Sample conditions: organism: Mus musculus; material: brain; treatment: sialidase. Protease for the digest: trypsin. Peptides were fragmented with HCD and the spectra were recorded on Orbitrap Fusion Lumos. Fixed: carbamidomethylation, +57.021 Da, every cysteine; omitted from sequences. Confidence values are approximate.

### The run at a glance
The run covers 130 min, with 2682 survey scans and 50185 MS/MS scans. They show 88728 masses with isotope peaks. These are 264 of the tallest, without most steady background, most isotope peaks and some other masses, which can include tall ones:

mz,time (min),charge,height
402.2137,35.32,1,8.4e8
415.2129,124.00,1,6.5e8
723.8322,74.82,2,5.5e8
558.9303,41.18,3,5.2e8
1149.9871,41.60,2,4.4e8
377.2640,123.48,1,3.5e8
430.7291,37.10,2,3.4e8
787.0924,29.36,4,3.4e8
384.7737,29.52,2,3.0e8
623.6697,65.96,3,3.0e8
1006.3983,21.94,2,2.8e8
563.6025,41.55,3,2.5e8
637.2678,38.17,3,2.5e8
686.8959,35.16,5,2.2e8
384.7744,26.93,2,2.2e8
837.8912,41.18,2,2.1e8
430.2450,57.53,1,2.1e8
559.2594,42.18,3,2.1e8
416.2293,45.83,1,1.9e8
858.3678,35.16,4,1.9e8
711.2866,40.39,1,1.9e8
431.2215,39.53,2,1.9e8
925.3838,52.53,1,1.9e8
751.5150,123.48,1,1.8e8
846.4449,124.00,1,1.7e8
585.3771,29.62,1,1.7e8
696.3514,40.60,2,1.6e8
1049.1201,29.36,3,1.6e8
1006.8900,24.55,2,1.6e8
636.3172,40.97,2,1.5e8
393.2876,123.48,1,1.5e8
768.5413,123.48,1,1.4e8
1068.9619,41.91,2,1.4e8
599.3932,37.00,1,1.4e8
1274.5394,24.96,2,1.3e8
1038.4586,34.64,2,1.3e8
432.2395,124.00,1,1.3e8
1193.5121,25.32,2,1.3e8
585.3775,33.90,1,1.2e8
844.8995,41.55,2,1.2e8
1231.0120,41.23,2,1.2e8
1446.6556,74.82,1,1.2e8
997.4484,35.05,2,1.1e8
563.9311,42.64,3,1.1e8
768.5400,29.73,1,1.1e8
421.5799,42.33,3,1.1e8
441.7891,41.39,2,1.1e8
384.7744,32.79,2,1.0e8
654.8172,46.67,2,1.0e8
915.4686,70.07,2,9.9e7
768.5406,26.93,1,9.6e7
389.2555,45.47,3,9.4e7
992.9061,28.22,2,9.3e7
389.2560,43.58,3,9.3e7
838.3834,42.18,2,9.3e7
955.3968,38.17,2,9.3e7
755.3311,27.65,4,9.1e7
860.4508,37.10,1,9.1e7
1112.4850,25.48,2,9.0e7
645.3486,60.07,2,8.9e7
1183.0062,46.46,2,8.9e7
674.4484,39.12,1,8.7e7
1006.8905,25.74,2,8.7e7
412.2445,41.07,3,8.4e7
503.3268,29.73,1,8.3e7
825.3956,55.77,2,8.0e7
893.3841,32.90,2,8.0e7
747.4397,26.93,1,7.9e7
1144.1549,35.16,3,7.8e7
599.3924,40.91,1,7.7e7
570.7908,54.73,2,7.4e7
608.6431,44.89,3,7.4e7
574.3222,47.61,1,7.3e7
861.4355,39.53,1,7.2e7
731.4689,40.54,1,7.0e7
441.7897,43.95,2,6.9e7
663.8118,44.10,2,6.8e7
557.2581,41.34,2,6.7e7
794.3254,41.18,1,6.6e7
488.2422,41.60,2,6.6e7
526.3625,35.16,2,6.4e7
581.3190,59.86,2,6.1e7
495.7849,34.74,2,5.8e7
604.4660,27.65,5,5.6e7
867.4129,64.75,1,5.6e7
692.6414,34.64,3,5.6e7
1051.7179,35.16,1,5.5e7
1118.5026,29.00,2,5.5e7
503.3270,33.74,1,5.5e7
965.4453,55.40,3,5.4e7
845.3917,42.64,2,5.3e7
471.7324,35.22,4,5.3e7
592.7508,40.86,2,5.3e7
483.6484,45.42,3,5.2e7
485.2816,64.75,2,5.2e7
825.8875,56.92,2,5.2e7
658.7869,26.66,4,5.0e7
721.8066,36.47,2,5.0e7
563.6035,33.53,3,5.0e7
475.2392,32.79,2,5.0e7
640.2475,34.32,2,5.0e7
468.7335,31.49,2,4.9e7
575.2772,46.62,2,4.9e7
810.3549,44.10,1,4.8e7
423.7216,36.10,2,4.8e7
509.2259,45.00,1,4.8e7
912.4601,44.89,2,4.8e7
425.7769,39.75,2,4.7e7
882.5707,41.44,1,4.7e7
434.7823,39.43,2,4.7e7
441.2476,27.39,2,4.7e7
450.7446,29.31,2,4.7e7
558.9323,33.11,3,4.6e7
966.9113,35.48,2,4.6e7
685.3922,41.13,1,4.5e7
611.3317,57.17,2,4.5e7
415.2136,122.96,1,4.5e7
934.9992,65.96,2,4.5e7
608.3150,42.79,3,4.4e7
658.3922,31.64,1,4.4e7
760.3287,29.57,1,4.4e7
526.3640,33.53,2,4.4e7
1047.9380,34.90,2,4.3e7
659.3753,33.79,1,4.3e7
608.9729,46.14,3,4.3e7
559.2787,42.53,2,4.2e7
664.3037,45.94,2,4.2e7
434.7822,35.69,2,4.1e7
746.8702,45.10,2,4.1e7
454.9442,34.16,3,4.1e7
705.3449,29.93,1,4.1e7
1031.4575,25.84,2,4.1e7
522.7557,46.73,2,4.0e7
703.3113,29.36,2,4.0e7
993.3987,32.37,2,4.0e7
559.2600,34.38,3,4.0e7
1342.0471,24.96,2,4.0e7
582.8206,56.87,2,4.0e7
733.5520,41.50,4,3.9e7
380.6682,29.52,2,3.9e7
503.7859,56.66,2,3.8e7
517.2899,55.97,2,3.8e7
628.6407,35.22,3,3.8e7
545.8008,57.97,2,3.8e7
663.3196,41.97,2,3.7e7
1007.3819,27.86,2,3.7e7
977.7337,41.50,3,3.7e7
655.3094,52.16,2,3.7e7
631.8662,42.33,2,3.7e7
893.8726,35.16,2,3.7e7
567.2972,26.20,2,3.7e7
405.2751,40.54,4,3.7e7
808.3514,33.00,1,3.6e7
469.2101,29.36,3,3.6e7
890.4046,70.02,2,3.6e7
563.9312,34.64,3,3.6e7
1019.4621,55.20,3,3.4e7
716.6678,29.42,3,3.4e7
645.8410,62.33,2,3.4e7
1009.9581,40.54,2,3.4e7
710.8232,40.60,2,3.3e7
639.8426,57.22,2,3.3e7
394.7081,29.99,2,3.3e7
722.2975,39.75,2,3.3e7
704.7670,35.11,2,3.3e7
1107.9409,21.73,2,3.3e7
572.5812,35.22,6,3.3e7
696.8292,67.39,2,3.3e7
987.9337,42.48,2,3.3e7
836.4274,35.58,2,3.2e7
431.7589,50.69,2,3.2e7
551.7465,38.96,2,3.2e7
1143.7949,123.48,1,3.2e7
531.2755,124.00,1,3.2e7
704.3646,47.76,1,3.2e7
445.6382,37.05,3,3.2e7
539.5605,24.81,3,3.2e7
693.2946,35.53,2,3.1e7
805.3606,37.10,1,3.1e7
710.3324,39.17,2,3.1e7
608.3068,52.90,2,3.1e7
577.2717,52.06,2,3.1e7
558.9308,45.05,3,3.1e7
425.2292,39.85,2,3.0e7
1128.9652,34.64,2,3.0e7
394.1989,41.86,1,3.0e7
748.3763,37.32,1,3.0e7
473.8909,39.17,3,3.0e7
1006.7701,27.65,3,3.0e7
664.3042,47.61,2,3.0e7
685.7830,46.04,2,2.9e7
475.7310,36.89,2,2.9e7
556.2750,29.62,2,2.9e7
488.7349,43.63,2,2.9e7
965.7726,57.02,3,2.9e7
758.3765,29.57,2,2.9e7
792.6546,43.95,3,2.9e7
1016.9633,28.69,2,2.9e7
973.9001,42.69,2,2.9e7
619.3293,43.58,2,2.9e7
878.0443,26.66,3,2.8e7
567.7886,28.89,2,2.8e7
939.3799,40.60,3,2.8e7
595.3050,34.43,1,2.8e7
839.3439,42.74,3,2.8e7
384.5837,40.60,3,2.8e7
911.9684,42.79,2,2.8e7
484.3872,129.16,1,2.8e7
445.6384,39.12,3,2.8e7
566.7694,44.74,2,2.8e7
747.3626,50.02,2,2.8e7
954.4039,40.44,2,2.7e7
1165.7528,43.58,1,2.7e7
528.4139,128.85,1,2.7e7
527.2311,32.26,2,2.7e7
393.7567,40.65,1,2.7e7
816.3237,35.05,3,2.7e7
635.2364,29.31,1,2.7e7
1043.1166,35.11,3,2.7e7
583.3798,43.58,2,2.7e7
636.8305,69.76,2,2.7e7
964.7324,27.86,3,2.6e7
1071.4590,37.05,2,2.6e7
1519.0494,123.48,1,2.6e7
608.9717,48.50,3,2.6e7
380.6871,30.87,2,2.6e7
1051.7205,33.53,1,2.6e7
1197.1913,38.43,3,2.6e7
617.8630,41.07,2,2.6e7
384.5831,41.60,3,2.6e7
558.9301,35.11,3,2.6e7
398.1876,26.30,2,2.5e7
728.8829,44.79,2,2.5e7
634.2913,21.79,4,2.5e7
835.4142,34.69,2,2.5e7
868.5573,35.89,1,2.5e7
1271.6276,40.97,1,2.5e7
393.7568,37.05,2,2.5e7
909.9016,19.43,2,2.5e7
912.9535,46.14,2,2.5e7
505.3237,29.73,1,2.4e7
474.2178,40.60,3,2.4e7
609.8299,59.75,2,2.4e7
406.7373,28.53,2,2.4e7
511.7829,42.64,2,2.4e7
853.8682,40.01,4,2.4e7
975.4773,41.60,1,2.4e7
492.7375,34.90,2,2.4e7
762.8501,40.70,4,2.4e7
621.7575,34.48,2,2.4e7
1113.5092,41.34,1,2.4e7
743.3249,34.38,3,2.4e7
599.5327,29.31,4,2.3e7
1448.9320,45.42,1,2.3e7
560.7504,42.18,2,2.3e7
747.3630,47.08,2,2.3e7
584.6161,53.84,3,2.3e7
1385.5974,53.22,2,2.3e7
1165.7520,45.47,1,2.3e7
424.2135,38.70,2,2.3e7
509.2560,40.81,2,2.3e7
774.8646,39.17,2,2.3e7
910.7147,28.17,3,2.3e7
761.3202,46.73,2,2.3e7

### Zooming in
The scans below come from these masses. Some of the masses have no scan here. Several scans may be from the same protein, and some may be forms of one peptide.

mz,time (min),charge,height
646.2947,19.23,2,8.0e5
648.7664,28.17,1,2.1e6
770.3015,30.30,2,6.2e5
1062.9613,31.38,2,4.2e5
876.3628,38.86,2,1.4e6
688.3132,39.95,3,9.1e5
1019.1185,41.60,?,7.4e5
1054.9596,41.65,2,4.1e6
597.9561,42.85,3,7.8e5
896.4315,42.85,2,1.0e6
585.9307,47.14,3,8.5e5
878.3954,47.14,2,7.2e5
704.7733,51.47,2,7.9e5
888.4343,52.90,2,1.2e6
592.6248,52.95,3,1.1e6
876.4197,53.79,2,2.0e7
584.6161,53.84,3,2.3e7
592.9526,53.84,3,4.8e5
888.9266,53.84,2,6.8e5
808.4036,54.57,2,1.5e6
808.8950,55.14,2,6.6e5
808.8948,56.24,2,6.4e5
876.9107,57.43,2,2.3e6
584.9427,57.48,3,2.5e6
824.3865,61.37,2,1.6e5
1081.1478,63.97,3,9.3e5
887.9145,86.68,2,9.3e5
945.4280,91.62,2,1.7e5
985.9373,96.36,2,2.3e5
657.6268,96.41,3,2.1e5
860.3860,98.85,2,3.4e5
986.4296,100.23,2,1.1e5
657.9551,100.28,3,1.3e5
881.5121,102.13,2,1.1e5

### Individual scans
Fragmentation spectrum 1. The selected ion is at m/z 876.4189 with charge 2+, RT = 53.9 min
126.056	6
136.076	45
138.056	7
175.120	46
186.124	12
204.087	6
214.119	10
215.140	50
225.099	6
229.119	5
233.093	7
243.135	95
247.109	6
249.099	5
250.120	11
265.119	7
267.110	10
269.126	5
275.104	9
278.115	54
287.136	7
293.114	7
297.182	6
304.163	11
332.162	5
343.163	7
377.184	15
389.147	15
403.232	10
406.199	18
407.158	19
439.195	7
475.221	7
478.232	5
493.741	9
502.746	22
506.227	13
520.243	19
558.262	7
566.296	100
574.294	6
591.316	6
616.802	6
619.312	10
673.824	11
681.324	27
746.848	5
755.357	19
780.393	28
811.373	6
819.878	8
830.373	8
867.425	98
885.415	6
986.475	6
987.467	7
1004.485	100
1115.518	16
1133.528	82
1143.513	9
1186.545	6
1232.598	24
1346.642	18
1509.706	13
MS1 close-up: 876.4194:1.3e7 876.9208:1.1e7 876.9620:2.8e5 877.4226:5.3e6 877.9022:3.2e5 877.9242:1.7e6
Peak identities: y1 +R at 175.120, y2 +E at 304.163, y3 +V at 403.232, y4 +Y at 566.296, y5 +D at 681.324, y6 +V at 780.393, y7 +S at 867.425, y8 +H at 1004.485, y8++ at 502.746, y9 +E at 1133.528, y10 +V at 1232.598, y10++ at 616.802, y11 +N at 1346.642, y11++ at 673.824, y12 +Y at 1509.706, y12++ at 755.357, y13++ +E at 819.878, b2 +IE at 243.135, b3 +Y at 406.199, b4 +N at 520.243, b5 +V at 619.312, b7 +EH at 885.415, b10 +SVD at 1186.545, y2-NH3 at 287.136, y8-H2O at 986.475, y8-NH3 at 987.467, y8-H2O++ at 493.741, y9-H2O at 1115.518, y9-H2O++ at 558.262, y12-NH3++ at 746.848, a2 at 215.140, a5 at 591.316, internal-NV-CO at 186.124, internal-NV at 214.119, internal-HS at 225.099, internal-VE at 229.119, internal-EH-H2O at 249.099, internal-YN-CO at 250.120, internal-EY-CO at 265.119, internal-EH at 267.110, internal-EY-H2O at 275.104, internal-YN at 278.115, internal-EY at 293.114, internal-NVE at 343.163, internal-YNV at 377.184, internal-EYN-H2O at 389.147, internal-EYN at 407.158, internal-HSVD at 439.195, internal-EYNV at 506.227, imm Y at 136.076
Best candidate: IEYNVEHSVDYVER
Confidence: secure, 99%

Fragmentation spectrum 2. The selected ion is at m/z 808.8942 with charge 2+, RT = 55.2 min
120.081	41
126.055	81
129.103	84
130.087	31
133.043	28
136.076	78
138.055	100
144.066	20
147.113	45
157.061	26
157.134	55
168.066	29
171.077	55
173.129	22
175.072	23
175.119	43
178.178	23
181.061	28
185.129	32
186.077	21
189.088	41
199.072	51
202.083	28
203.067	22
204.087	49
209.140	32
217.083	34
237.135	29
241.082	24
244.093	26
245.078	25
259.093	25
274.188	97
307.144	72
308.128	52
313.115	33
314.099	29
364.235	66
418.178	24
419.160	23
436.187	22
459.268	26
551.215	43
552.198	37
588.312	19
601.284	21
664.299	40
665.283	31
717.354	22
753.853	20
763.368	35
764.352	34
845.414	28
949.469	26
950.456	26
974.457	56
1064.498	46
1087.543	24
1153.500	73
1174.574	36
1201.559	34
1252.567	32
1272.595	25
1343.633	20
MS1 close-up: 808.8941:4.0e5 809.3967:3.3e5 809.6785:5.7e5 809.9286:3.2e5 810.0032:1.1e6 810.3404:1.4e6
Peak identities: y1 +R at 175.119, y4 +GLN at 459.268, y5 +E at 588.312, y6 +E at 717.354, y7 +Q at 845.414, y8 +E at 974.457, y9 +I at 1087.543, y10 +S at 1174.574, b2 +AI at 185.129, a2 at 157.134
Best candidate: AIEQ[Deamidated]SIEQEEGLNR
Confidence: probable, 85%

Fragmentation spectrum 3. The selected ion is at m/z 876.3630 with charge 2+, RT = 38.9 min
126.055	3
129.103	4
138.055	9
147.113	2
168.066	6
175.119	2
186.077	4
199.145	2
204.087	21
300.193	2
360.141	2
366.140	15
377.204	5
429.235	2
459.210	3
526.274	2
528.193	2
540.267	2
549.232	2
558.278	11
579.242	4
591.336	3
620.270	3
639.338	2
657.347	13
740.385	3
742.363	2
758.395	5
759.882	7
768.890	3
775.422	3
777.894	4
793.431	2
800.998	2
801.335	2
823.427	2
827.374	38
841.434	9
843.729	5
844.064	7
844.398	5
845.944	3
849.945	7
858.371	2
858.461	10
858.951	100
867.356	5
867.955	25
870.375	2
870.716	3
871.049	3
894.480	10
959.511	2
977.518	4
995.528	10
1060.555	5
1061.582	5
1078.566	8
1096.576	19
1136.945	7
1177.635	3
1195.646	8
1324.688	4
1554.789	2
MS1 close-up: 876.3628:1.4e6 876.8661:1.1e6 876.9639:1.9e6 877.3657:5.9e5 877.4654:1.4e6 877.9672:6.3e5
Peak identities: nothing assigned
Best candidate: unassigned

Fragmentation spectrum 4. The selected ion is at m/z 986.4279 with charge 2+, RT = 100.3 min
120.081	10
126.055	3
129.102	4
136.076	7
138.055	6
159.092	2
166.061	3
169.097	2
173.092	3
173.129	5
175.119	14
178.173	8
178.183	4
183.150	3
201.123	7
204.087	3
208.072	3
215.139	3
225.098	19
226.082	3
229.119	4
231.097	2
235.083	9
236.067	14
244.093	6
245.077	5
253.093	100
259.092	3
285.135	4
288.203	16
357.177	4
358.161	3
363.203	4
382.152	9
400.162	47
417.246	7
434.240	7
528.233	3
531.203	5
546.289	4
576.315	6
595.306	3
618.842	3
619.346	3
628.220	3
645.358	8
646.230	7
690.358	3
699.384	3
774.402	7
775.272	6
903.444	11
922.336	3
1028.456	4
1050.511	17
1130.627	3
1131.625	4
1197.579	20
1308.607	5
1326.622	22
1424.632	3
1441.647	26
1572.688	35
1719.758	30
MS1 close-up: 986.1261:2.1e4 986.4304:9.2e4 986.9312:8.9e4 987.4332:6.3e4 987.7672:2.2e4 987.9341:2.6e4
Peak identities: y1 +R at 175.119, y2 +I at 288.203, y3 +E at 417.246, y4 +E at 546.289, y5 +V at 645.358, y6 +Q[Deamidated] at 774.402, y7 +E at 903.444, y8 +F at 1050.511, y9 +F at 1197.579, y10 +E at 1326.622, y11 +D at 1441.647, y12 +M at 1572.688, y13 +F at 1719.758, b2 +DH at 253.093, b3 +F at 400.162, b4 +M at 531.203, b5 +D at 646.230, b6 +E at 775.272, b7 +F at 922.336, y10-H2O at 1308.607, y11-NH3 at 1424.632, b2-H2O at 235.083, b3-H2O at 382.152, b5-H2O at 628.220, a2 at 225.098, internal-Q[Deamidated]V-CO at 201.123, internal-Q[Deamidated]V at 229.119, internal-EQ[Deamidated]-CO at 231.097, internal-DE at 245.077, internal-EQ[Deamidated] at 259.092, internal-HF at 285.135, internal-EQ[Deamidated]V at 358.161, imm F at 120.081
Best candidate: DHFMDEFFEQ[Deamidated]VEEIR
Confidence: secure, 99%

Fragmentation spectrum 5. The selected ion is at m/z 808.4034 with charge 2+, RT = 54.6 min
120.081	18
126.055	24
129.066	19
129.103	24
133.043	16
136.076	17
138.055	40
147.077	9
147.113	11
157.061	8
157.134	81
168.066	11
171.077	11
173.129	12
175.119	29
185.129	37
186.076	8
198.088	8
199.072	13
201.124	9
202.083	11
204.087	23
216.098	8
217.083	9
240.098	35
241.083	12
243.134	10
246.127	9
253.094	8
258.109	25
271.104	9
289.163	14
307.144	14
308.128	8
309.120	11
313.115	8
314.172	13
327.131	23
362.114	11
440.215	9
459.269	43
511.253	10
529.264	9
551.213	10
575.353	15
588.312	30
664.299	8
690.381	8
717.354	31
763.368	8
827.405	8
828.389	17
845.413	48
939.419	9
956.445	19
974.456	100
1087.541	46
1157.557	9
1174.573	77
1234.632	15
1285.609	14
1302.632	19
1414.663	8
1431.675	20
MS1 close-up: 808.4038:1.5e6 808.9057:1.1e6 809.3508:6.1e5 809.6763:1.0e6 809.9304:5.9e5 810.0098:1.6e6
Relative to scan 2, the neutral mass is about 0.98 Da lighter. The peaks in common include that scan's y1, y4, y5, y6, y7, y8, y9 and y10.
Peak identities: y1 +R at 175.119, y2 +N at 289.163, y4 +GL at 459.269, y5 +E at 588.312, y6 +E at 717.354, y7 +Q at 845.413, y8 +E at 974.456, y9 +I at 1087.541, y10 +S at 1174.573, y11 +Q at 1302.632, y12 +E at 1431.675, b2 +AI at 185.129, b3 +E at 314.172, b5 +QS at 529.264, y7-H2O at 827.405, y7-NH3 at 828.389, y8-H2O at 956.445, y10-NH3 at 1157.557, y11-NH3 at 1285.609, b5-H2O at 511.253, a2 at 157.134, internal-SI-CO at 173.129, internal-QS-H2O at 198.088, internal-SI at 201.124, internal-QS at 216.098, internal-EQ-H2O at 240.098, internal-IE at 243.134, internal-EQ at 258.109
Best candidate: AIEQSIEQEEGLNR
Confidence: secure, 99%

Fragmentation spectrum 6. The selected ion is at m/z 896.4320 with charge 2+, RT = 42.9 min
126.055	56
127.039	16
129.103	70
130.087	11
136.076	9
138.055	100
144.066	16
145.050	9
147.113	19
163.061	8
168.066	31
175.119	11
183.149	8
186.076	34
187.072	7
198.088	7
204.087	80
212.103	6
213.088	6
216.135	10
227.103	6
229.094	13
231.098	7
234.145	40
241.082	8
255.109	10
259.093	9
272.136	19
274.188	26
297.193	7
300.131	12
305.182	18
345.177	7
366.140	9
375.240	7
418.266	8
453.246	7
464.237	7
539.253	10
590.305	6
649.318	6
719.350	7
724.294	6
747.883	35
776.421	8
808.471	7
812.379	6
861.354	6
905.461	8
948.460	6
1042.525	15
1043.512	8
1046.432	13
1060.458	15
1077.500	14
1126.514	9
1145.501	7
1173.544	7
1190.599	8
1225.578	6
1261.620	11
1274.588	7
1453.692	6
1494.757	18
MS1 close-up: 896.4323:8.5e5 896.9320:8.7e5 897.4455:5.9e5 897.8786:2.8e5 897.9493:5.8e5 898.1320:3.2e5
Peak identities: y1 +K at 147.113, y2 +S at 234.145, y4 +TQ[Deamidated] at 464.237, y6 +NA at 649.318, y7 +Y at 812.379, b3 +KFV at 375.240, y1-H2O at 129.103, y1-NH3 at 130.087, y2-H2O at 216.135, y3-H2O at 345.177, b9-NH3 at 1126.514, imm Y at 136.076
Best candidate: KFVEVM[Oxidation]TEYNATQ[Deamidated]SK
Confidence: probable, 90%

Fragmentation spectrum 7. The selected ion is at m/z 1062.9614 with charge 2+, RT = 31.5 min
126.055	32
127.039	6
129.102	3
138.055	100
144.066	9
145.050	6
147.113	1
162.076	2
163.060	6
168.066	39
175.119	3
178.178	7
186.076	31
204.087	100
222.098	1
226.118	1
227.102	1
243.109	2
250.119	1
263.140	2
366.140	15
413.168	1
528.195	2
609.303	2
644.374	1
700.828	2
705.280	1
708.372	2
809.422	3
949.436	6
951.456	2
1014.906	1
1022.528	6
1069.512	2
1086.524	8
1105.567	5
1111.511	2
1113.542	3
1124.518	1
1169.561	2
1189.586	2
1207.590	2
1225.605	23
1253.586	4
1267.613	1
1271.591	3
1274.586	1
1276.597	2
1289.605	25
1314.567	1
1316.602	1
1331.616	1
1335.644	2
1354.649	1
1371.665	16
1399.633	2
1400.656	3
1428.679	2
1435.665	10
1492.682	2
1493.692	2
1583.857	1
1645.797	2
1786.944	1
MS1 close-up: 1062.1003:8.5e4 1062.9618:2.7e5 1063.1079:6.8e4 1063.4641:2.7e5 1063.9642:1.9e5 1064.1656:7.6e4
Peak identities: y1 +R at 175.119, y5 at 609.303, y6 +V at 708.372, y7 +T at 809.422, y6-CH4SO at 644.374, a2 at 250.119, HexNAc fragment oxonium at 138.055, HexNAc fragment oxonium at 144.066, HexNAc-2H2O oxonium at 168.066, HexNAc-H2O oxonium at 186.076, HexNAc oxonium at 204.087, HexHexNAc oxonium at 366.140, Hex2HexNAc oxonium at 528.195, Y0 at 1086.524, Y1 at 1289.605, Y1+Fuc at 1435.665, Y2 at 1492.682, Y2 13C at 1493.692
Best candidate: NYTVVM[Oxidation]STR carrying about 1038 Da of N-glycan of unsettled composition
Confidence: probable, 90%

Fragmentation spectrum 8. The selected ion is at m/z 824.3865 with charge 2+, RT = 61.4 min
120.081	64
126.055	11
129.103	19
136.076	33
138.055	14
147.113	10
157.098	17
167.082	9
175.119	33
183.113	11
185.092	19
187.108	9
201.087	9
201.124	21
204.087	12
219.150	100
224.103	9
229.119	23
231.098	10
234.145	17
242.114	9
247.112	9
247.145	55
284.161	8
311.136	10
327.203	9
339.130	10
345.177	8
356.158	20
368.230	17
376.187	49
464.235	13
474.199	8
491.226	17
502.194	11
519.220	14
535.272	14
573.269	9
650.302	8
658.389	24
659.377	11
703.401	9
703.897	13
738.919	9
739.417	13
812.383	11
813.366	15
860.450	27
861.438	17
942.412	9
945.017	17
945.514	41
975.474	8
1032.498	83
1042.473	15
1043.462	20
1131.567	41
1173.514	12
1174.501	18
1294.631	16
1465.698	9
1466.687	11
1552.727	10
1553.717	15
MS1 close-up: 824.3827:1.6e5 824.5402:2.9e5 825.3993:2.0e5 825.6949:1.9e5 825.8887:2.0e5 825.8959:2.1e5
Against scan 6, this peptide measures about 144.09 Da lighter. The peaks in common include that scan's y1, y2, y4 and y7.
Peak identities: y1 +K at 147.113, y2 +S at 234.145, y4 +TQ[Deamidated] at 464.235, y5 +A at 535.272, y7 +YN at 812.383, y9 +TE at 1042.473, y10 +M at 1173.514, b2 +FV at 247.145, b3 +E at 376.187, y1-H2O at 129.103, y3-H2O at 345.177, a2 at 219.150, imm F at 120.081, imm Y at 136.076
Best candidate: FVEVMTEYNATQ[Deamidated]SK
Confidence: secure, 98%

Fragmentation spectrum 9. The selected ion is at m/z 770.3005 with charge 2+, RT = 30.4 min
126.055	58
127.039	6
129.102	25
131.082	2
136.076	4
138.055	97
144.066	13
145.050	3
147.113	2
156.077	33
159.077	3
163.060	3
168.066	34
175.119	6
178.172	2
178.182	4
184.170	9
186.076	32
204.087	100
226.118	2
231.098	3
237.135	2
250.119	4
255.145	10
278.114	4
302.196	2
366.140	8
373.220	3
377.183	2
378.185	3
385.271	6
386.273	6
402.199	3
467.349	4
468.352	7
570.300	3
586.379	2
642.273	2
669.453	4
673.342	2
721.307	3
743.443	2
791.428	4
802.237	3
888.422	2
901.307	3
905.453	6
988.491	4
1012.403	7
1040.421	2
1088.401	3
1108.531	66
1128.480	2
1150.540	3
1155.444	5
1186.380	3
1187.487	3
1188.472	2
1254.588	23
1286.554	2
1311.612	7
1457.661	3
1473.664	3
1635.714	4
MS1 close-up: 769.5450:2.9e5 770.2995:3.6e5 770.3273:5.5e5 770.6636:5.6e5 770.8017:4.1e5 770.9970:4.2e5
Peak identities: y1 +H at 156.077, y2 +V at 255.145, b2 +SA at 159.077, b4 +KD at 402.199, b10 at 1186.380, y2-H2O at 237.135, y9-H3PO4 at 1040.421, y10-H3PO4 at 1155.444, y11-H3PO4++ at 642.273, b10-H3PO4 at 1088.401, a2 at 131.082, precursor-H3PO4++ at 721.307
Best candidate: SAKDS[Phospho]DDEEEVVH
Confidence: probable, 90%

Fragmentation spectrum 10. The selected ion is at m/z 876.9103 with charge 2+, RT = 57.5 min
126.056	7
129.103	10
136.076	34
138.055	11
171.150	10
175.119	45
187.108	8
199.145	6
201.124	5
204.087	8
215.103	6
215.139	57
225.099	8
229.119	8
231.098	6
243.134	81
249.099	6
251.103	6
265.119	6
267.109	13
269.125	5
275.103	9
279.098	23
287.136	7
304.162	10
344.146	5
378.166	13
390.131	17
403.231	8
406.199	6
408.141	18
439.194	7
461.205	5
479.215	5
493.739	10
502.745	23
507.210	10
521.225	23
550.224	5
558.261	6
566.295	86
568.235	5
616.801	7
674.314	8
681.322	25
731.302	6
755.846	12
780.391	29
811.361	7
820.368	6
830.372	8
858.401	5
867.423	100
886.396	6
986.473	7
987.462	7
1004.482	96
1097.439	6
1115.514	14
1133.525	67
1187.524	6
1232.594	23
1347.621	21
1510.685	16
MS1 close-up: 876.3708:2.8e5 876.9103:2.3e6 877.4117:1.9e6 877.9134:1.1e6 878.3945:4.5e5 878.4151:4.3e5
Against scan 1, this peptide measures about 0.98 Da heavier. Shared peaks include that scan's y5, y6, y7, y8, y8++, y9, y10 and y10++. Moved by the same mass, divided by the ion's charge: that scan's b4 to 521.225, b7 to 886.396, b10 to 1187.524, y11 to 1347.621, y11++ to 674.314.
Peak identities: y1 +R at 175.119, y2 +E at 304.162, y3 +V at 403.231, y4 +Y at 566.295, y5 +D at 681.322, y6 +V at 780.391, y7 +S at 867.423, y8 +H at 1004.482, y8++ at 502.745, y9 +E at 1133.525, y10 +V at 1232.594, y10++ at 616.801, y11 +N[Deamidated] at 1347.621, y11++ at 674.314, y12 +Y at 1510.685, y12++ at 755.846, y13++ +E at 820.368, b2 +IE at 243.134, b3 +Y at 406.199, b4 +N[Deamidated] at 521.225, b7 +VEH at 886.396, b10 +SVD at 1187.524, y2-NH3 at 287.136, y8-H2O at 986.473, y8-NH3 at 987.462, y8-H2O++ at 493.739, y9-H2O at 1115.514, y9-H2O++ at 558.261, y13-H2O++ at 811.361, a2 at 215.139, a7 at 858.401, internal-SV at 187.108, internal-VE-CO at 201.124, internal-N[Deamidated]V at 215.103, internal-HS at 225.099, internal-VE at 229.119, internal-EH-H2O at 249.099, internal-YN[Deamidated]-CO at 251.103, internal-EH at 267.109, internal-YN[Deamidated] at 279.098, internal-N[Deamidated]VE at 344.146, internal-YN[Deamidated]V at 378.166, internal-EYN[Deamidated]-H2O at 390.131, internal-EYN[Deamidated] at 408.141, internal-HSVD at 439.194, internal-EYN[Deamidated]V at 507.210, imm Y at 136.076
Best candidate: IEYN[Deamidated]VEHSVDYVER
Confidence: secure, 99%

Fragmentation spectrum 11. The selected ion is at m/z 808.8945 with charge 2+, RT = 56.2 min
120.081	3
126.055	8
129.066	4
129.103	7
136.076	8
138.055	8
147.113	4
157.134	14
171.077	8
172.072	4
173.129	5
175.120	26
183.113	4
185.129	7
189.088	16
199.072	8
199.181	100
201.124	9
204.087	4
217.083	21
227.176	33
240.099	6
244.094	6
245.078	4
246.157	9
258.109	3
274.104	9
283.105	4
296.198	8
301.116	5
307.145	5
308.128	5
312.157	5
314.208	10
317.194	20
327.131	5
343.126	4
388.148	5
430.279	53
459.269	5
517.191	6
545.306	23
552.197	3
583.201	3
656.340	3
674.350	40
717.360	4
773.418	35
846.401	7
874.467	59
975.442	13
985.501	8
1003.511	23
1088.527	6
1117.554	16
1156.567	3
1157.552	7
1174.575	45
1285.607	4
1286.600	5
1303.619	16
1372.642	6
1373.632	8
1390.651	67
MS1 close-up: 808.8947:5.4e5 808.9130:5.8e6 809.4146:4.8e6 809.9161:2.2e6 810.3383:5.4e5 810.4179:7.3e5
The same precursor as scan 2. A modification may sit on another residue here, which would move the fragments between the two sites. Shared peaks include that scan's b2, y1, y4 and y6.
Peak identities: y1 +R at 175.120, y4 +GLN at 459.269, y6 +EE at 717.360, y7 +Q[Deamidated] at 846.401, y8 +E at 975.442, y9 +I at 1088.527, y11 +QS at 1303.619, b2 +AI at 185.129, y10-H2O at 1157.552, y11-H2O at 1285.607, y11-NH3 at 1286.600, a2 at 157.134
Best candidate: AIEQSIEQ[Deamidated]EEGLNR
Confidence: probable, 90%

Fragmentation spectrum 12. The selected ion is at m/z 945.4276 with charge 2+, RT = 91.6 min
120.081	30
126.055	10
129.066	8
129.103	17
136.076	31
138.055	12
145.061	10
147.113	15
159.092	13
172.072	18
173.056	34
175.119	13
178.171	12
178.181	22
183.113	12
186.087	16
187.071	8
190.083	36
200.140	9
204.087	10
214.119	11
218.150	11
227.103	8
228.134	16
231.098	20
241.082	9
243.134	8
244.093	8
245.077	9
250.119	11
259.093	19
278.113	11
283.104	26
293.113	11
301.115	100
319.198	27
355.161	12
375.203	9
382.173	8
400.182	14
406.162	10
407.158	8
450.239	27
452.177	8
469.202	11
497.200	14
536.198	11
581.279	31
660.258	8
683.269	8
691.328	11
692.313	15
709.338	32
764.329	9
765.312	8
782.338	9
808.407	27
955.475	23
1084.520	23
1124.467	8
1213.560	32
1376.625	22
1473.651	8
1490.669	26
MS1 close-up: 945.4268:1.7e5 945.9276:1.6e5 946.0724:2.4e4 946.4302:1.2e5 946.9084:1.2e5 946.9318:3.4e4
Peak identities: y1 +K at 147.113, y2 +A at 218.150, y3 +T at 319.198, y4 +M at 450.239, y5 +M at 581.279, y6 +Q at 709.338, y7 +V at 808.407, y8 +F at 955.475, y9 +E at 1084.520, y10 +E at 1213.560, y11 +Y at 1376.625, y12 +N at 1490.669, b2 +DG at 173.056, b3 +Q at 301.115, b4 +V at 400.182, y1-H2O at 129.103, y2-H2O at 200.140, y6-H2O at 691.328, y6-NH3 at 692.313, y12-NH3 at 1473.651, b3-H2O at 283.104, b4-H2O at 382.173, b5-NH3 at 497.200, b6-NH3 at 660.258, a2 at 145.061, internal-GQ at 186.087, internal-VN at 214.119, internal-QV at 228.134, internal-EE-CO at 231.098, internal-EE-H2O at 241.082, internal-NY-CO at 250.119, internal-EE at 259.093, internal-NY at 278.113, internal-YE at 293.113, internal-FVQ at 375.203, internal-EEF at 406.162, internal-NYE at 407.158, internal-NYEE at 536.198, imm F at 120.081, imm Y at 136.076
Best candidate: DGQVNYEEFVQMMTAK
Confidence: secure, 99%

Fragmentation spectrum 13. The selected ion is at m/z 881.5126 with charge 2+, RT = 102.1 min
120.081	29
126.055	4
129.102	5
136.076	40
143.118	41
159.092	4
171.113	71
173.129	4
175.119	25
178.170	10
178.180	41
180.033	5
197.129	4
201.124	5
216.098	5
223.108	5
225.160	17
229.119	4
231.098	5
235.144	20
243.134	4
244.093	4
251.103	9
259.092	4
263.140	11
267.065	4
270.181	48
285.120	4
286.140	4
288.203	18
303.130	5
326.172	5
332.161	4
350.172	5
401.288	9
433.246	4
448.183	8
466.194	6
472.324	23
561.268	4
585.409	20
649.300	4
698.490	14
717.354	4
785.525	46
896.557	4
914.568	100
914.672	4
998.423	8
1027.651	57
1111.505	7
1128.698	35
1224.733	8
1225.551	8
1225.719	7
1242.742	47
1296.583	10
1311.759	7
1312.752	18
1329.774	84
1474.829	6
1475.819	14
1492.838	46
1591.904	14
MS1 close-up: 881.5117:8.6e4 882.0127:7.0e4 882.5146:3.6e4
Peak identities: y1 +R at 175.119, y2 +I at 288.203, y3 +I at 401.288, y4 +A at 472.324, y5 +I at 585.409, y6 +I at 698.490, y7 +S at 785.525, y8 +Q[Deamidated] at 914.568, y9 +I at 1027.651, y10 +T at 1128.698, y11 +N at 1242.742, y12 +S at 1329.774, y13 +Y at 1492.838, y14 +V at 1591.904, b2 +AV at 171.113, b3 +V at 270.181, b4 +Y at 433.246, y8-H2O at 896.557, y11-H2O at 1224.733, y11-NH3 at 1225.719, y12-H2O at 1311.759, y12-NH3 at 1312.752, y13-NH3 at 1475.819, b7-H2O at 717.354, a2 at 143.118, internal-SI-CO at 173.129, internal-SI at 201.124, internal-NT at 216.098, internal-YS-CO at 223.108, internal-VY-CO at 235.144, internal-IQ[Deamidated] at 243.134, internal-YS at 251.103, internal-VY at 263.140, internal-SNT-H2O at 285.120, internal-SNT at 303.130, internal-VYS-H2O at 332.161, internal-VYS at 350.172, internal-YSNT at 466.194, imm Y at 136.076
Best candidate: AVVYSNTIQ[Deamidated]SIIAIIR
Confidence: secure, 99%

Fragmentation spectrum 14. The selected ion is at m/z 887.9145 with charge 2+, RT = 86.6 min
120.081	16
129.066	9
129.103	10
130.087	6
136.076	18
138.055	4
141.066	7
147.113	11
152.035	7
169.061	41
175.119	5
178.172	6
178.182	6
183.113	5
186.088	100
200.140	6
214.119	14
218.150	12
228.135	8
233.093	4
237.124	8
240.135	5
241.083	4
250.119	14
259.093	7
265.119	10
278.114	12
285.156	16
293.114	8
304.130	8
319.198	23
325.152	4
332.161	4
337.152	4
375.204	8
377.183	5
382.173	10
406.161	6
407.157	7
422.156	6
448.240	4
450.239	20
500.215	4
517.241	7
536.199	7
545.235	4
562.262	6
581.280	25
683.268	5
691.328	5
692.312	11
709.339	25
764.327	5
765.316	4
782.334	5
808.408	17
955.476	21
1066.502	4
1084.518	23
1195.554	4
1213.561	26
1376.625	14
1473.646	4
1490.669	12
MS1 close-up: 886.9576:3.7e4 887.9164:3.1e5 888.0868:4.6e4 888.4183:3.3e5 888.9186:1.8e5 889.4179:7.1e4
Against scan 12, the neutral mass is about 115.03 Da lighter. Shared peaks include scan 12's y5, y6, y7, y8, y9, y10, y11 and y12. Shifted by that mass: that scan's b3 to 186.088 (b2 here), b4 to 285.156 (b3 here).
Peak identities: y1 +K at 147.113, y2 +A at 218.150, y3 +T at 319.198, y4 +M at 450.239, y5 +M at 581.280, y6 +Q at 709.339, y7 +V at 808.408, y8 +F at 955.476, y9 +E at 1084.518, y10 +E at 1213.561, y11 +Y at 1376.625, y12 +N at 1490.669, b2 +GQ at 186.088, b3 +V at 285.156, b5 +NY at 562.262, y1-H2O at 129.103, y1-NH3 at 130.087, y2-H2O at 200.140, y6-H2O at 691.328, y6-NH3 at 692.312, y10-H2O at 1195.554, y12-NH3 at 1473.646, b2-NH3 at 169.061, b4-NH3 at 382.173, b5-NH3 at 545.235, internal-VN at 214.119, internal-QV at 228.135, internal-EE-H2O at 241.083, internal-NY-CO at 250.119, internal-EE at 259.093, internal-YE-CO at 265.119, internal-NY at 278.114, internal-YE at 293.114, internal-FVQ at 375.204, internal-VNY at 377.183, internal-EEF at 406.161, internal-NYE at 407.157, internal-YEE at 422.156, internal-NYEE at 536.199, imm F at 120.081, imm Y at 136.076
Best candidate: GQVNYEEFVQMMTAK
Confidence: secure, 99%

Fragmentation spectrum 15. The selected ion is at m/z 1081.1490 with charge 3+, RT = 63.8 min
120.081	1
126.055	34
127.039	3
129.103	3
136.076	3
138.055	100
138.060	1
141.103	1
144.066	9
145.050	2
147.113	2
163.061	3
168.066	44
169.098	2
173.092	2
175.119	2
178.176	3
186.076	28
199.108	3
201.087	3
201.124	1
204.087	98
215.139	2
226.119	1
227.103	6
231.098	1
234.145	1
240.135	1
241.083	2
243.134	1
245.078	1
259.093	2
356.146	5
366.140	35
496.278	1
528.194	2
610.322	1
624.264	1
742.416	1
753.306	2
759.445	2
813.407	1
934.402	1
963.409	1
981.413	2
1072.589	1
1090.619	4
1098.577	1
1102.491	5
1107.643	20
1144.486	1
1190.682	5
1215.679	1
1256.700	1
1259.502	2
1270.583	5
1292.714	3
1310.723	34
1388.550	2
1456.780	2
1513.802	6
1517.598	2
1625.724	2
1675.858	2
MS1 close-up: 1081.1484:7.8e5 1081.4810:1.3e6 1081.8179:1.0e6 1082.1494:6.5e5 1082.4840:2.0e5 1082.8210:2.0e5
Peak identities: y1 +K at 147.113, b2 +EL at 243.134, b5 +DEH at 624.264, b6 +E at 753.306, b8 +LD at 981.413, b9 +Y at 1144.486, b10 +D at 1259.502, b11 +E at 1388.550, b12 +E at 1517.598, y1-H2O at 129.103, b8-H2O at 963.409, a2 at 215.139, imm Y at 136.076
Best candidate: ELDEHELDYDEEVPEEPSAAPVEEDVEK
Confidence: favoured, 80%
Other possibilities: ELDEHELDYDEEVPEEPAPAAQEEEAEK via the M+1 peak - outside chance, 10%
More than one peptide fits the precursor and some of the fragments.

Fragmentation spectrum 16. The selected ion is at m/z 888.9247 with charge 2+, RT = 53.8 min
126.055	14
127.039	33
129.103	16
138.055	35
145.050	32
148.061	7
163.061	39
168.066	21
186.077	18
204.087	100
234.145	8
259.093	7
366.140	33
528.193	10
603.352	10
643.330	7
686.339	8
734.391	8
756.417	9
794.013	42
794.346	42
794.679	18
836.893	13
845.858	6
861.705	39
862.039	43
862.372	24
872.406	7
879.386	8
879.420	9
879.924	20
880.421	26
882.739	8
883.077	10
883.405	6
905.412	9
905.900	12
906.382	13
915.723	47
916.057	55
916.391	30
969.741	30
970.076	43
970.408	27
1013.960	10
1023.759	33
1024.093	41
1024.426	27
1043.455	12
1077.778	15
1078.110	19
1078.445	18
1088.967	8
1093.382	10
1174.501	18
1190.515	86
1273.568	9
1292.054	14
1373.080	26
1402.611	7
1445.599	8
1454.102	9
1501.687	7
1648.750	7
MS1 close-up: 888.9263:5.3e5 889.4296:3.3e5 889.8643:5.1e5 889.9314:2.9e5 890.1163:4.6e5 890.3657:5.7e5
Peak identities: y2 +SK at 234.145, y9 at 1043.455, y10 +M at 1174.501, y11 +V at 1273.568, y12 +E at 1402.611, y13 +V at 1501.687, y14 +F at 1648.750, b5 at 603.352, b6 +M at 734.391, y1-H2O at 129.103, precursor-H2O++ at 879.924, precursor-NH3++ at 880.421
Best candidate: KFVEVMTEYN[Deamidated]ATQ[Deamidated]SK
Confidence: favoured, 75%

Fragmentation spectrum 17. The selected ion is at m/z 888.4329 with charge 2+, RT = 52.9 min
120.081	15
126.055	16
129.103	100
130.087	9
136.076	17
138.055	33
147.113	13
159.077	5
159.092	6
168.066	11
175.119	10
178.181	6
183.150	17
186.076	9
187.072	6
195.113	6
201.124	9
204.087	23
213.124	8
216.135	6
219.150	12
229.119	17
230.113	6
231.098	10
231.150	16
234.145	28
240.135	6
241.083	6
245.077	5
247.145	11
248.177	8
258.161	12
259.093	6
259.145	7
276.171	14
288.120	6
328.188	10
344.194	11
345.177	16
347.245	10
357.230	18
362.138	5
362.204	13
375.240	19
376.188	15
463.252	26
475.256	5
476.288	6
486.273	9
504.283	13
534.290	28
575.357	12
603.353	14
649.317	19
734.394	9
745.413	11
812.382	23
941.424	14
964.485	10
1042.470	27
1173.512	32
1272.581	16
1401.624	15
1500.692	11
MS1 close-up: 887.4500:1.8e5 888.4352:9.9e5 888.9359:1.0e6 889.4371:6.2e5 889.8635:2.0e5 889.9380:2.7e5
Relative to scan 6, the neutral mass is about 16.00 Da lighter. The peaks in common include that scan's b3, y1, y2, y6 and y7.
Peak identities: y1 +K at 147.113, y2 +S at 234.145, y3 +Q at 362.204, y4 +T at 463.252, y5 +A at 534.290, y6 +N[Deamidated] at 649.317, y7 +Y at 812.382, y8 +E at 941.424, y9 +T at 1042.470, y10 +M at 1173.512, y11 +V at 1272.581, y12 +E at 1401.624, y13 +V at 1500.692, b2 +KF at 276.171, b3 +V at 375.240, b4 +E at 504.283, b5 +V at 603.353, b6 +M at 734.394, b8 +TE at 964.485, y1-H2O at 129.103, y1-NH3 at 130.087, y2-H2O at 216.135, y3-H2O at 344.194, y3-NH3 at 345.177, b2-H2O at 258.161, b2-NH3 at 259.145, b3-H2O at 357.230, b4-H2O at 486.273, a2 at 248.177, a3 at 347.245, a4 at 476.288, a5 at 575.357, internal-N[Deamidated]A-CO at 159.077, internal-N[Deamidated]A at 187.072, internal-VE-CO at 201.124, internal-FV-CO at 219.150, internal-VE at 229.119, internal-TQ at 230.113, internal-TE at 231.098, internal-FV at 247.145, internal-N[Deamidated]AT at 288.120, internal-VEV at 328.188, internal-MTE at 362.138, internal-FVE at 376.188, internal-FVEV at 475.256, imm F at 120.081, imm Y at 136.076
Best candidate: KFVEVMTEYN[Deamidated]ATQSK
Confidence: secure, 98%

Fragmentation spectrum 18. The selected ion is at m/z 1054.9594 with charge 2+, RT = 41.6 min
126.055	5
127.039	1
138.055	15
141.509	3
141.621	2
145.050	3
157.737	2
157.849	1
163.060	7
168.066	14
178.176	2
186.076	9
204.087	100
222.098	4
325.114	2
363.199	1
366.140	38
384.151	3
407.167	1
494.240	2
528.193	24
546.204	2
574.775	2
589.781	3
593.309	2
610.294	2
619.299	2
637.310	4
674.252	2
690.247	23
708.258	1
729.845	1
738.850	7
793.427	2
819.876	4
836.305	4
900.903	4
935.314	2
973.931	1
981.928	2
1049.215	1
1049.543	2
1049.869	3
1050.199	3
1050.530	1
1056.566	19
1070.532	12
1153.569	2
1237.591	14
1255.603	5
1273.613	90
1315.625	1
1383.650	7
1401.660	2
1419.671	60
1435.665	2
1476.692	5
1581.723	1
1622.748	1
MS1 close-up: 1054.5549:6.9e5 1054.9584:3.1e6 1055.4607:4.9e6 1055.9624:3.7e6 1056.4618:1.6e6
Peak identities: y3 +STR at 363.199, y4 +M at 494.240, y5 +V at 593.309, y7 +TV at 793.427, HexNAc fragment oxonium at 138.055, HexNAc-2H2O oxonium at 168.066, HexNAc-H2O oxonium at 186.076, HexNAc oxonium at 204.087, HexHexNAc oxonium at 366.140, Hex2HexNAc oxonium at 528.193, Y1++ at 637.310, Y2++ at 738.850, Y3++ at 819.876, Y4++ at 900.903, Y5++ at 981.928, Y0 at 1070.532, Y1 at 1273.613, Y1+Fuc at 1419.671, Y2 at 1476.692, Y2+Fuc at 1622.748
Best candidate: N[Glycan:HexNAc2Hex3Fuc1]YTVVMSTR
Confidence: probable, 90%

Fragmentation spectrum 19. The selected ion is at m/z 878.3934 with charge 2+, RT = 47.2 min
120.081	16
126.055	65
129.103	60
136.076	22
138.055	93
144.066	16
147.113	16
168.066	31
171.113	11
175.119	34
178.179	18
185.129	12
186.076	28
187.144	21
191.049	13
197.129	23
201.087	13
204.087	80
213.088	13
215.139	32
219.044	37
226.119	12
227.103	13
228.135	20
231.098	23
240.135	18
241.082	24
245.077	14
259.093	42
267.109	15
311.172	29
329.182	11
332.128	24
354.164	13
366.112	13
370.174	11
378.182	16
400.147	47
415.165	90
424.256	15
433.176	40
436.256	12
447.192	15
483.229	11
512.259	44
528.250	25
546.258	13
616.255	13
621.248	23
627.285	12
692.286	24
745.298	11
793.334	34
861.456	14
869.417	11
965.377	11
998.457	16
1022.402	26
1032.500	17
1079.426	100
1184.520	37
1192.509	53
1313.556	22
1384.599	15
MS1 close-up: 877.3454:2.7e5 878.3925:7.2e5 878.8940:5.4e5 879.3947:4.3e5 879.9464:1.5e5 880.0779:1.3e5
Peak identities: y1 +R at 175.119, y4 +HAE at 512.259, y5 +D at 627.285, y7 +EI at 869.417, y8 +E at 998.457, y10 +GE at 1184.520, y11 +E at 1313.556, y12 +A at 1384.599, b2 +EE at 259.093, b2-H2O at 241.082, b3-H2O at 354.164, a2 at 231.098
Best candidate: EELAEGEEEIDHAER
Confidence: secure, 99%

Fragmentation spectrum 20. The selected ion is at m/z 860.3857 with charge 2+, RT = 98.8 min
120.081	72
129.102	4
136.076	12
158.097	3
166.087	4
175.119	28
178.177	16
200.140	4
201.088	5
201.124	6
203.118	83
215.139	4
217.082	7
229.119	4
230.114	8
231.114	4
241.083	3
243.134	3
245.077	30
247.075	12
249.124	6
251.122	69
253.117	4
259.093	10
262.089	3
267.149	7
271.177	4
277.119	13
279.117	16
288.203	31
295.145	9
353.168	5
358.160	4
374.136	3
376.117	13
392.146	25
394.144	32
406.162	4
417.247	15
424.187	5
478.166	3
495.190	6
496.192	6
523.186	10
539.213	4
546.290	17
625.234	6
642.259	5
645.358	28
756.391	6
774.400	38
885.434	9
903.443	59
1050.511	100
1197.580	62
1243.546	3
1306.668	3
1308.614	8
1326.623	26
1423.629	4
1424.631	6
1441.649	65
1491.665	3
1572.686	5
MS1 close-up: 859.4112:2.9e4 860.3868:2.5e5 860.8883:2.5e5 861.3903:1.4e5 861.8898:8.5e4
Relative to scan 4, this peptide measures about 252.08 Da lighter. Recurring here: scan 4's y5, y6, y7, y8, y9, y10, y11 and y12. Shifted by that mass: that scan's b4 to 279.117 (b2 here), b5 to 394.144 (b3 here), b6 to 523.186 (b4 here).
Peak identities: y1 +R at 175.119, y2 +I at 288.203, y3 +E at 417.247, y4 +E at 546.290, y5 +V at 645.358, y6 +Q[Deamidated] at 774.400, y7 +E at 903.443, y8 +F at 1050.511, y9 +F at 1197.580, y10 +E at 1326.623, y11 +D at 1441.649, y12 +M at 1572.686, b2 +FM at 279.117, b3 +D at 394.144, b4 +E at 523.186, y2-NH3 at 271.177, y6-H2O at 756.391, y7-H2O at 885.434, y10-H2O at 1308.614, y11-H2O at 1423.629, y11-NH3 at 1424.631, a2 at 251.122, a4 at 495.190, internal-Q[Deamidated]V-CO at 201.124, internal-EI-CO at 215.139, internal-DE-CO at 217.082, internal-Q[Deamidated]V at 229.119, internal-EQ[Deamidated]-H2O at 241.083, internal-EI at 243.134, internal-DE at 245.077, internal-MD at 247.075, internal-EF-CO at 249.124, internal-EQ[Deamidated] at 259.093, internal-FF-CO at 267.149, internal-EF at 277.119, internal-FF at 295.145, internal-EQ[Deamidated]V at 358.160, internal-DEF-H2O at 374.136, internal-MDE at 376.117, internal-DEF at 392.146, internal-FEQ[Deamidated] at 406.162, internal-EFF at 424.187, internal-DEFF at 539.213, imm F at 120.081
Best candidate: FMDEFFEQ[Deamidated]VEEIR
Confidence: secure, 99%

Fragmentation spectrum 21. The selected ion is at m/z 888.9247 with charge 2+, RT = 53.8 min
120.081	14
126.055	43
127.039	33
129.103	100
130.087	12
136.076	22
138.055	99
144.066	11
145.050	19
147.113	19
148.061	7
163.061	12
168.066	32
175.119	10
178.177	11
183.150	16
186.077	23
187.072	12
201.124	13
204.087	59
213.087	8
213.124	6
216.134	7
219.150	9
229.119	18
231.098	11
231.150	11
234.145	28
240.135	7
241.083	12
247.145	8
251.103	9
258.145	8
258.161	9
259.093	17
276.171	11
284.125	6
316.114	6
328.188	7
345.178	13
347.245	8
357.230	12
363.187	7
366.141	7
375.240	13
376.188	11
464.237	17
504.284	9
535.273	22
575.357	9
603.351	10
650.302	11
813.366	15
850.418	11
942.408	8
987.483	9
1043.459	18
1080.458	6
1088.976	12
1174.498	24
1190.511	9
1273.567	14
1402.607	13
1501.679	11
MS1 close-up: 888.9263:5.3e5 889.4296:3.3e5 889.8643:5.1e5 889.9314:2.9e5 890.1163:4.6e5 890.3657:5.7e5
Relative to scan 17, this peptide measures about 0.98 Da heavier. Recurring here: scan 17's b2, b3, b4, b5, y1 and y2. Shifted by that mass: scan 17's y3 to 363.187, y4 to 464.237, y5 to 535.273, y6 to 650.302, y7 to 813.366.
Peak identities: y1 +K at 147.113, y2 +S at 234.145, y3 +Q[Deamidated] at 363.187, y4 +T at 464.237, y5 +A at 535.273, y6 +N[Deamidated] at 650.302, y7 +Y at 813.366, y8 +E at 942.408, y9 +T at 1043.459, y10 +M at 1174.498, y11 +V at 1273.567, y12 +E at 1402.607, y13 +V at 1501.679, b2 +KF at 276.171, b3 +V at 375.240, b4 +E at 504.284, b5 +V at 603.351, y1-H2O at 129.103, y1-NH3 at 130.087, y2-H2O at 216.134, y3-H2O at 345.178, b2-H2O at 258.161, b3-H2O at 357.230, a3 at 347.245, a5 at 575.357, internal-VEV at 328.188, internal-FVE at 376.188, imm F at 120.081, imm Y at 136.076
Best candidate: KFVEVMTEYN[Deamidated]ATQ[Deamidated]SK
Confidence: secure, 99%

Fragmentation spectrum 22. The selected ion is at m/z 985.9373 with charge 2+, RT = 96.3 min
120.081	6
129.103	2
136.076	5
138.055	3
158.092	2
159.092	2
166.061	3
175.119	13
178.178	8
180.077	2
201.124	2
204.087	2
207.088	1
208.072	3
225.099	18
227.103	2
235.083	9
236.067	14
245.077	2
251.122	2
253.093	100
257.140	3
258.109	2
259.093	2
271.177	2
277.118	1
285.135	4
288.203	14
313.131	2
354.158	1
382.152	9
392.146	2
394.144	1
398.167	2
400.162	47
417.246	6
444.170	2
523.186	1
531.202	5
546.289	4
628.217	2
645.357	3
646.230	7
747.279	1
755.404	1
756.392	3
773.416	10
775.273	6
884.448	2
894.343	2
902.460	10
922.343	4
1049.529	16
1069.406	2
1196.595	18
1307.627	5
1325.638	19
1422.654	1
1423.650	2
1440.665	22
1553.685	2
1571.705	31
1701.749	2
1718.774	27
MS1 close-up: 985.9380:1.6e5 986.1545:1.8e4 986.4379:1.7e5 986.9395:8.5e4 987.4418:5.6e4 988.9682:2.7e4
Compared with scan 4, this peptide measures about 0.98 Da lighter. Recurring here: that scan's b5, b6, b7, y1, y2, y3, y4 and y5. Shifted by that mass: that scan's y6 to 773.416, y7 to 902.460, y8 to 1049.529, y9 to 1196.595, y10 to 1325.638.
Peak identities: y1 +R at 175.119, y2 +I at 288.203, y3 +E at 417.246, y4 +E at 546.289, y5 +V at 645.357, y6 +Q at 773.416, y7 +E at 902.460, y8 +F at 1049.529, y9 +F at 1196.595, y10 +E at 1325.638, y11 +D at 1440.665, y12 +M at 1571.705, y13 +F at 1718.774, b2 +DH at 253.093, b3 +F at 400.162, b4 +M at 531.202, b5 +D at 646.230, b6 +E at 775.273, b7 +F at 922.343, b8 +F at 1069.406, y1-NH3 at 158.092, y2-NH3 at 271.177, y6-H2O at 755.404, y6-NH3 at 756.392, y7-H2O at 884.448, y10-H2O at 1307.627, y11-H2O at 1422.654, y11-NH3 at 1423.650, y12-H2O at 1553.685, y13-NH3 at 1701.749, b2-H2O at 235.083, b3-H2O at 382.152, b5-H2O at 628.217, a2 at 225.099, a6 at 747.279, a7 at 894.343, internal-DE at 245.077, internal-HF-CO at 257.140, internal-EQ at 258.109, internal-EE at 259.093, internal-EF at 277.118, internal-HF at 285.135, internal-DEF at 392.146, internal-FMD at 394.144, internal-FMDE at 523.186, imm F at 120.081
Best candidate: DHFMDEFFEQVEEIR
Confidence: secure, 99%

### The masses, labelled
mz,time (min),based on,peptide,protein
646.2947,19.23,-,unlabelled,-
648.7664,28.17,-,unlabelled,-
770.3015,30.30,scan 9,SAKDS[Phospho]DDEEEVVH,Stx1b
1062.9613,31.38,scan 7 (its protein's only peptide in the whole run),"NYTVVM[Oxidation]STR, glycosylated (about 1038 Da of glycan, composition uncertain)",Epdr1 (rests on one peptide)
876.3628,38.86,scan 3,unlabelled,-
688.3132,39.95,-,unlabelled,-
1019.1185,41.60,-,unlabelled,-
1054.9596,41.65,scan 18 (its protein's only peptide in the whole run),N[Glycan:HexNAc2Hex3Fuc1]YTVVMSTR,Epdr1 (rests on one peptide)
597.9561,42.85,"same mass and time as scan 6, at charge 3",KFVEVM[Oxidation]TEYNATQ[Deamidated]SK,Stx1b
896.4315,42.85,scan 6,KFVEVM[Oxidation]TEYNATQ[Deamidated]SK,Stx1b
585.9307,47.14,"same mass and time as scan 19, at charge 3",EELAEGEEEIDHAER,ATP2B3
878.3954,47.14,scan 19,EELAEGEEEIDHAER,ATP2B3
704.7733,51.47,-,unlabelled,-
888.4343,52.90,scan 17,KFVEVMTEYN[Deamidated]ATQSK,Stx1b
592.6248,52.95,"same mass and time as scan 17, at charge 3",KFVEVMTEYN[Deamidated]ATQSK,Stx1b
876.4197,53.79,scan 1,IEYNVEHSVDYVER,Stx1b (or a close relative)
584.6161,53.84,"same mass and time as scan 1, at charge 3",IEYNVEHSVDYVER,Stx1b (or a close relative)
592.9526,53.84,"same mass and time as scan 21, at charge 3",KFVEVMTEYN[Deamidated]ATQ[Deamidated]SK,Stx1b
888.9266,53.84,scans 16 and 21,KFVEVMTEYN[Deamidated]ATQ[Deamidated]SK,Stx1b
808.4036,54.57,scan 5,AIEQSIEQEEGLNR,Stx1b
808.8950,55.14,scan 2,AIEQ[Deamidated]SIEQEEGLNR,Stx1b
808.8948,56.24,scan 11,AIEQSIEQ[Deamidated]EEGLNR,Stx1b
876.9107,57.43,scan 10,IEYN[Deamidated]VEHSVDYVER,Stx1b (or a close relative)
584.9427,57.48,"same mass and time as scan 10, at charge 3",IEYN[Deamidated]VEHSVDYVER,Stx1b (or a close relative)
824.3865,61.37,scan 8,FVEVMTEYNATQ[Deamidated]SK,Stx1b
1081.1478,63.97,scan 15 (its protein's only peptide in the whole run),ELDEHELDYDEEVPEEPSAAPVEEDVEK (uncertain),"ZC3H18, if the peptide is right (rests on one peptide)"
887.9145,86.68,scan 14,GQVNYEEFVQMMTAK,Calm1
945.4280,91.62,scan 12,DGQVNYEEFVQMMTAK,Calm1
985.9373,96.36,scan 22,DHFMDEFFEQVEEIR,Stx1b
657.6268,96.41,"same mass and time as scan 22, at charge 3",DHFMDEFFEQVEEIR,Stx1b
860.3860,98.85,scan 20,FMDEFFEQ[Deamidated]VEEIR,Stx1b (or a close relative)
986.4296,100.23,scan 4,DHFMDEFFEQ[Deamidated]VEEIR,Stx1b
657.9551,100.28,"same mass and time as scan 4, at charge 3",DHFMDEFFEQ[Deamidated]VEEIR,Stx1b
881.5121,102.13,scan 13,AVVYSNTIQ[Deamidated]SIIAIIR,Gnai1

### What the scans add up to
- Scans 1, 2, 4, 5, 6, 8, 9, 10, 11, 17, 20, 21 and 22: 7 peptides of Syntaxin-1B (Stx1b, P61264). These scans cover residues 10-22, 26-40, 94-107, 125-139 and 232-245 of its 288 residues. 2 of the peptides could also come from a close relative. Scan 16 may belong here too.
- Scans 12 and 14: 2 peptides of Calmodulin-1 (Calm1, P0DP26). These scans cover residues 134-149 of its 149 residues.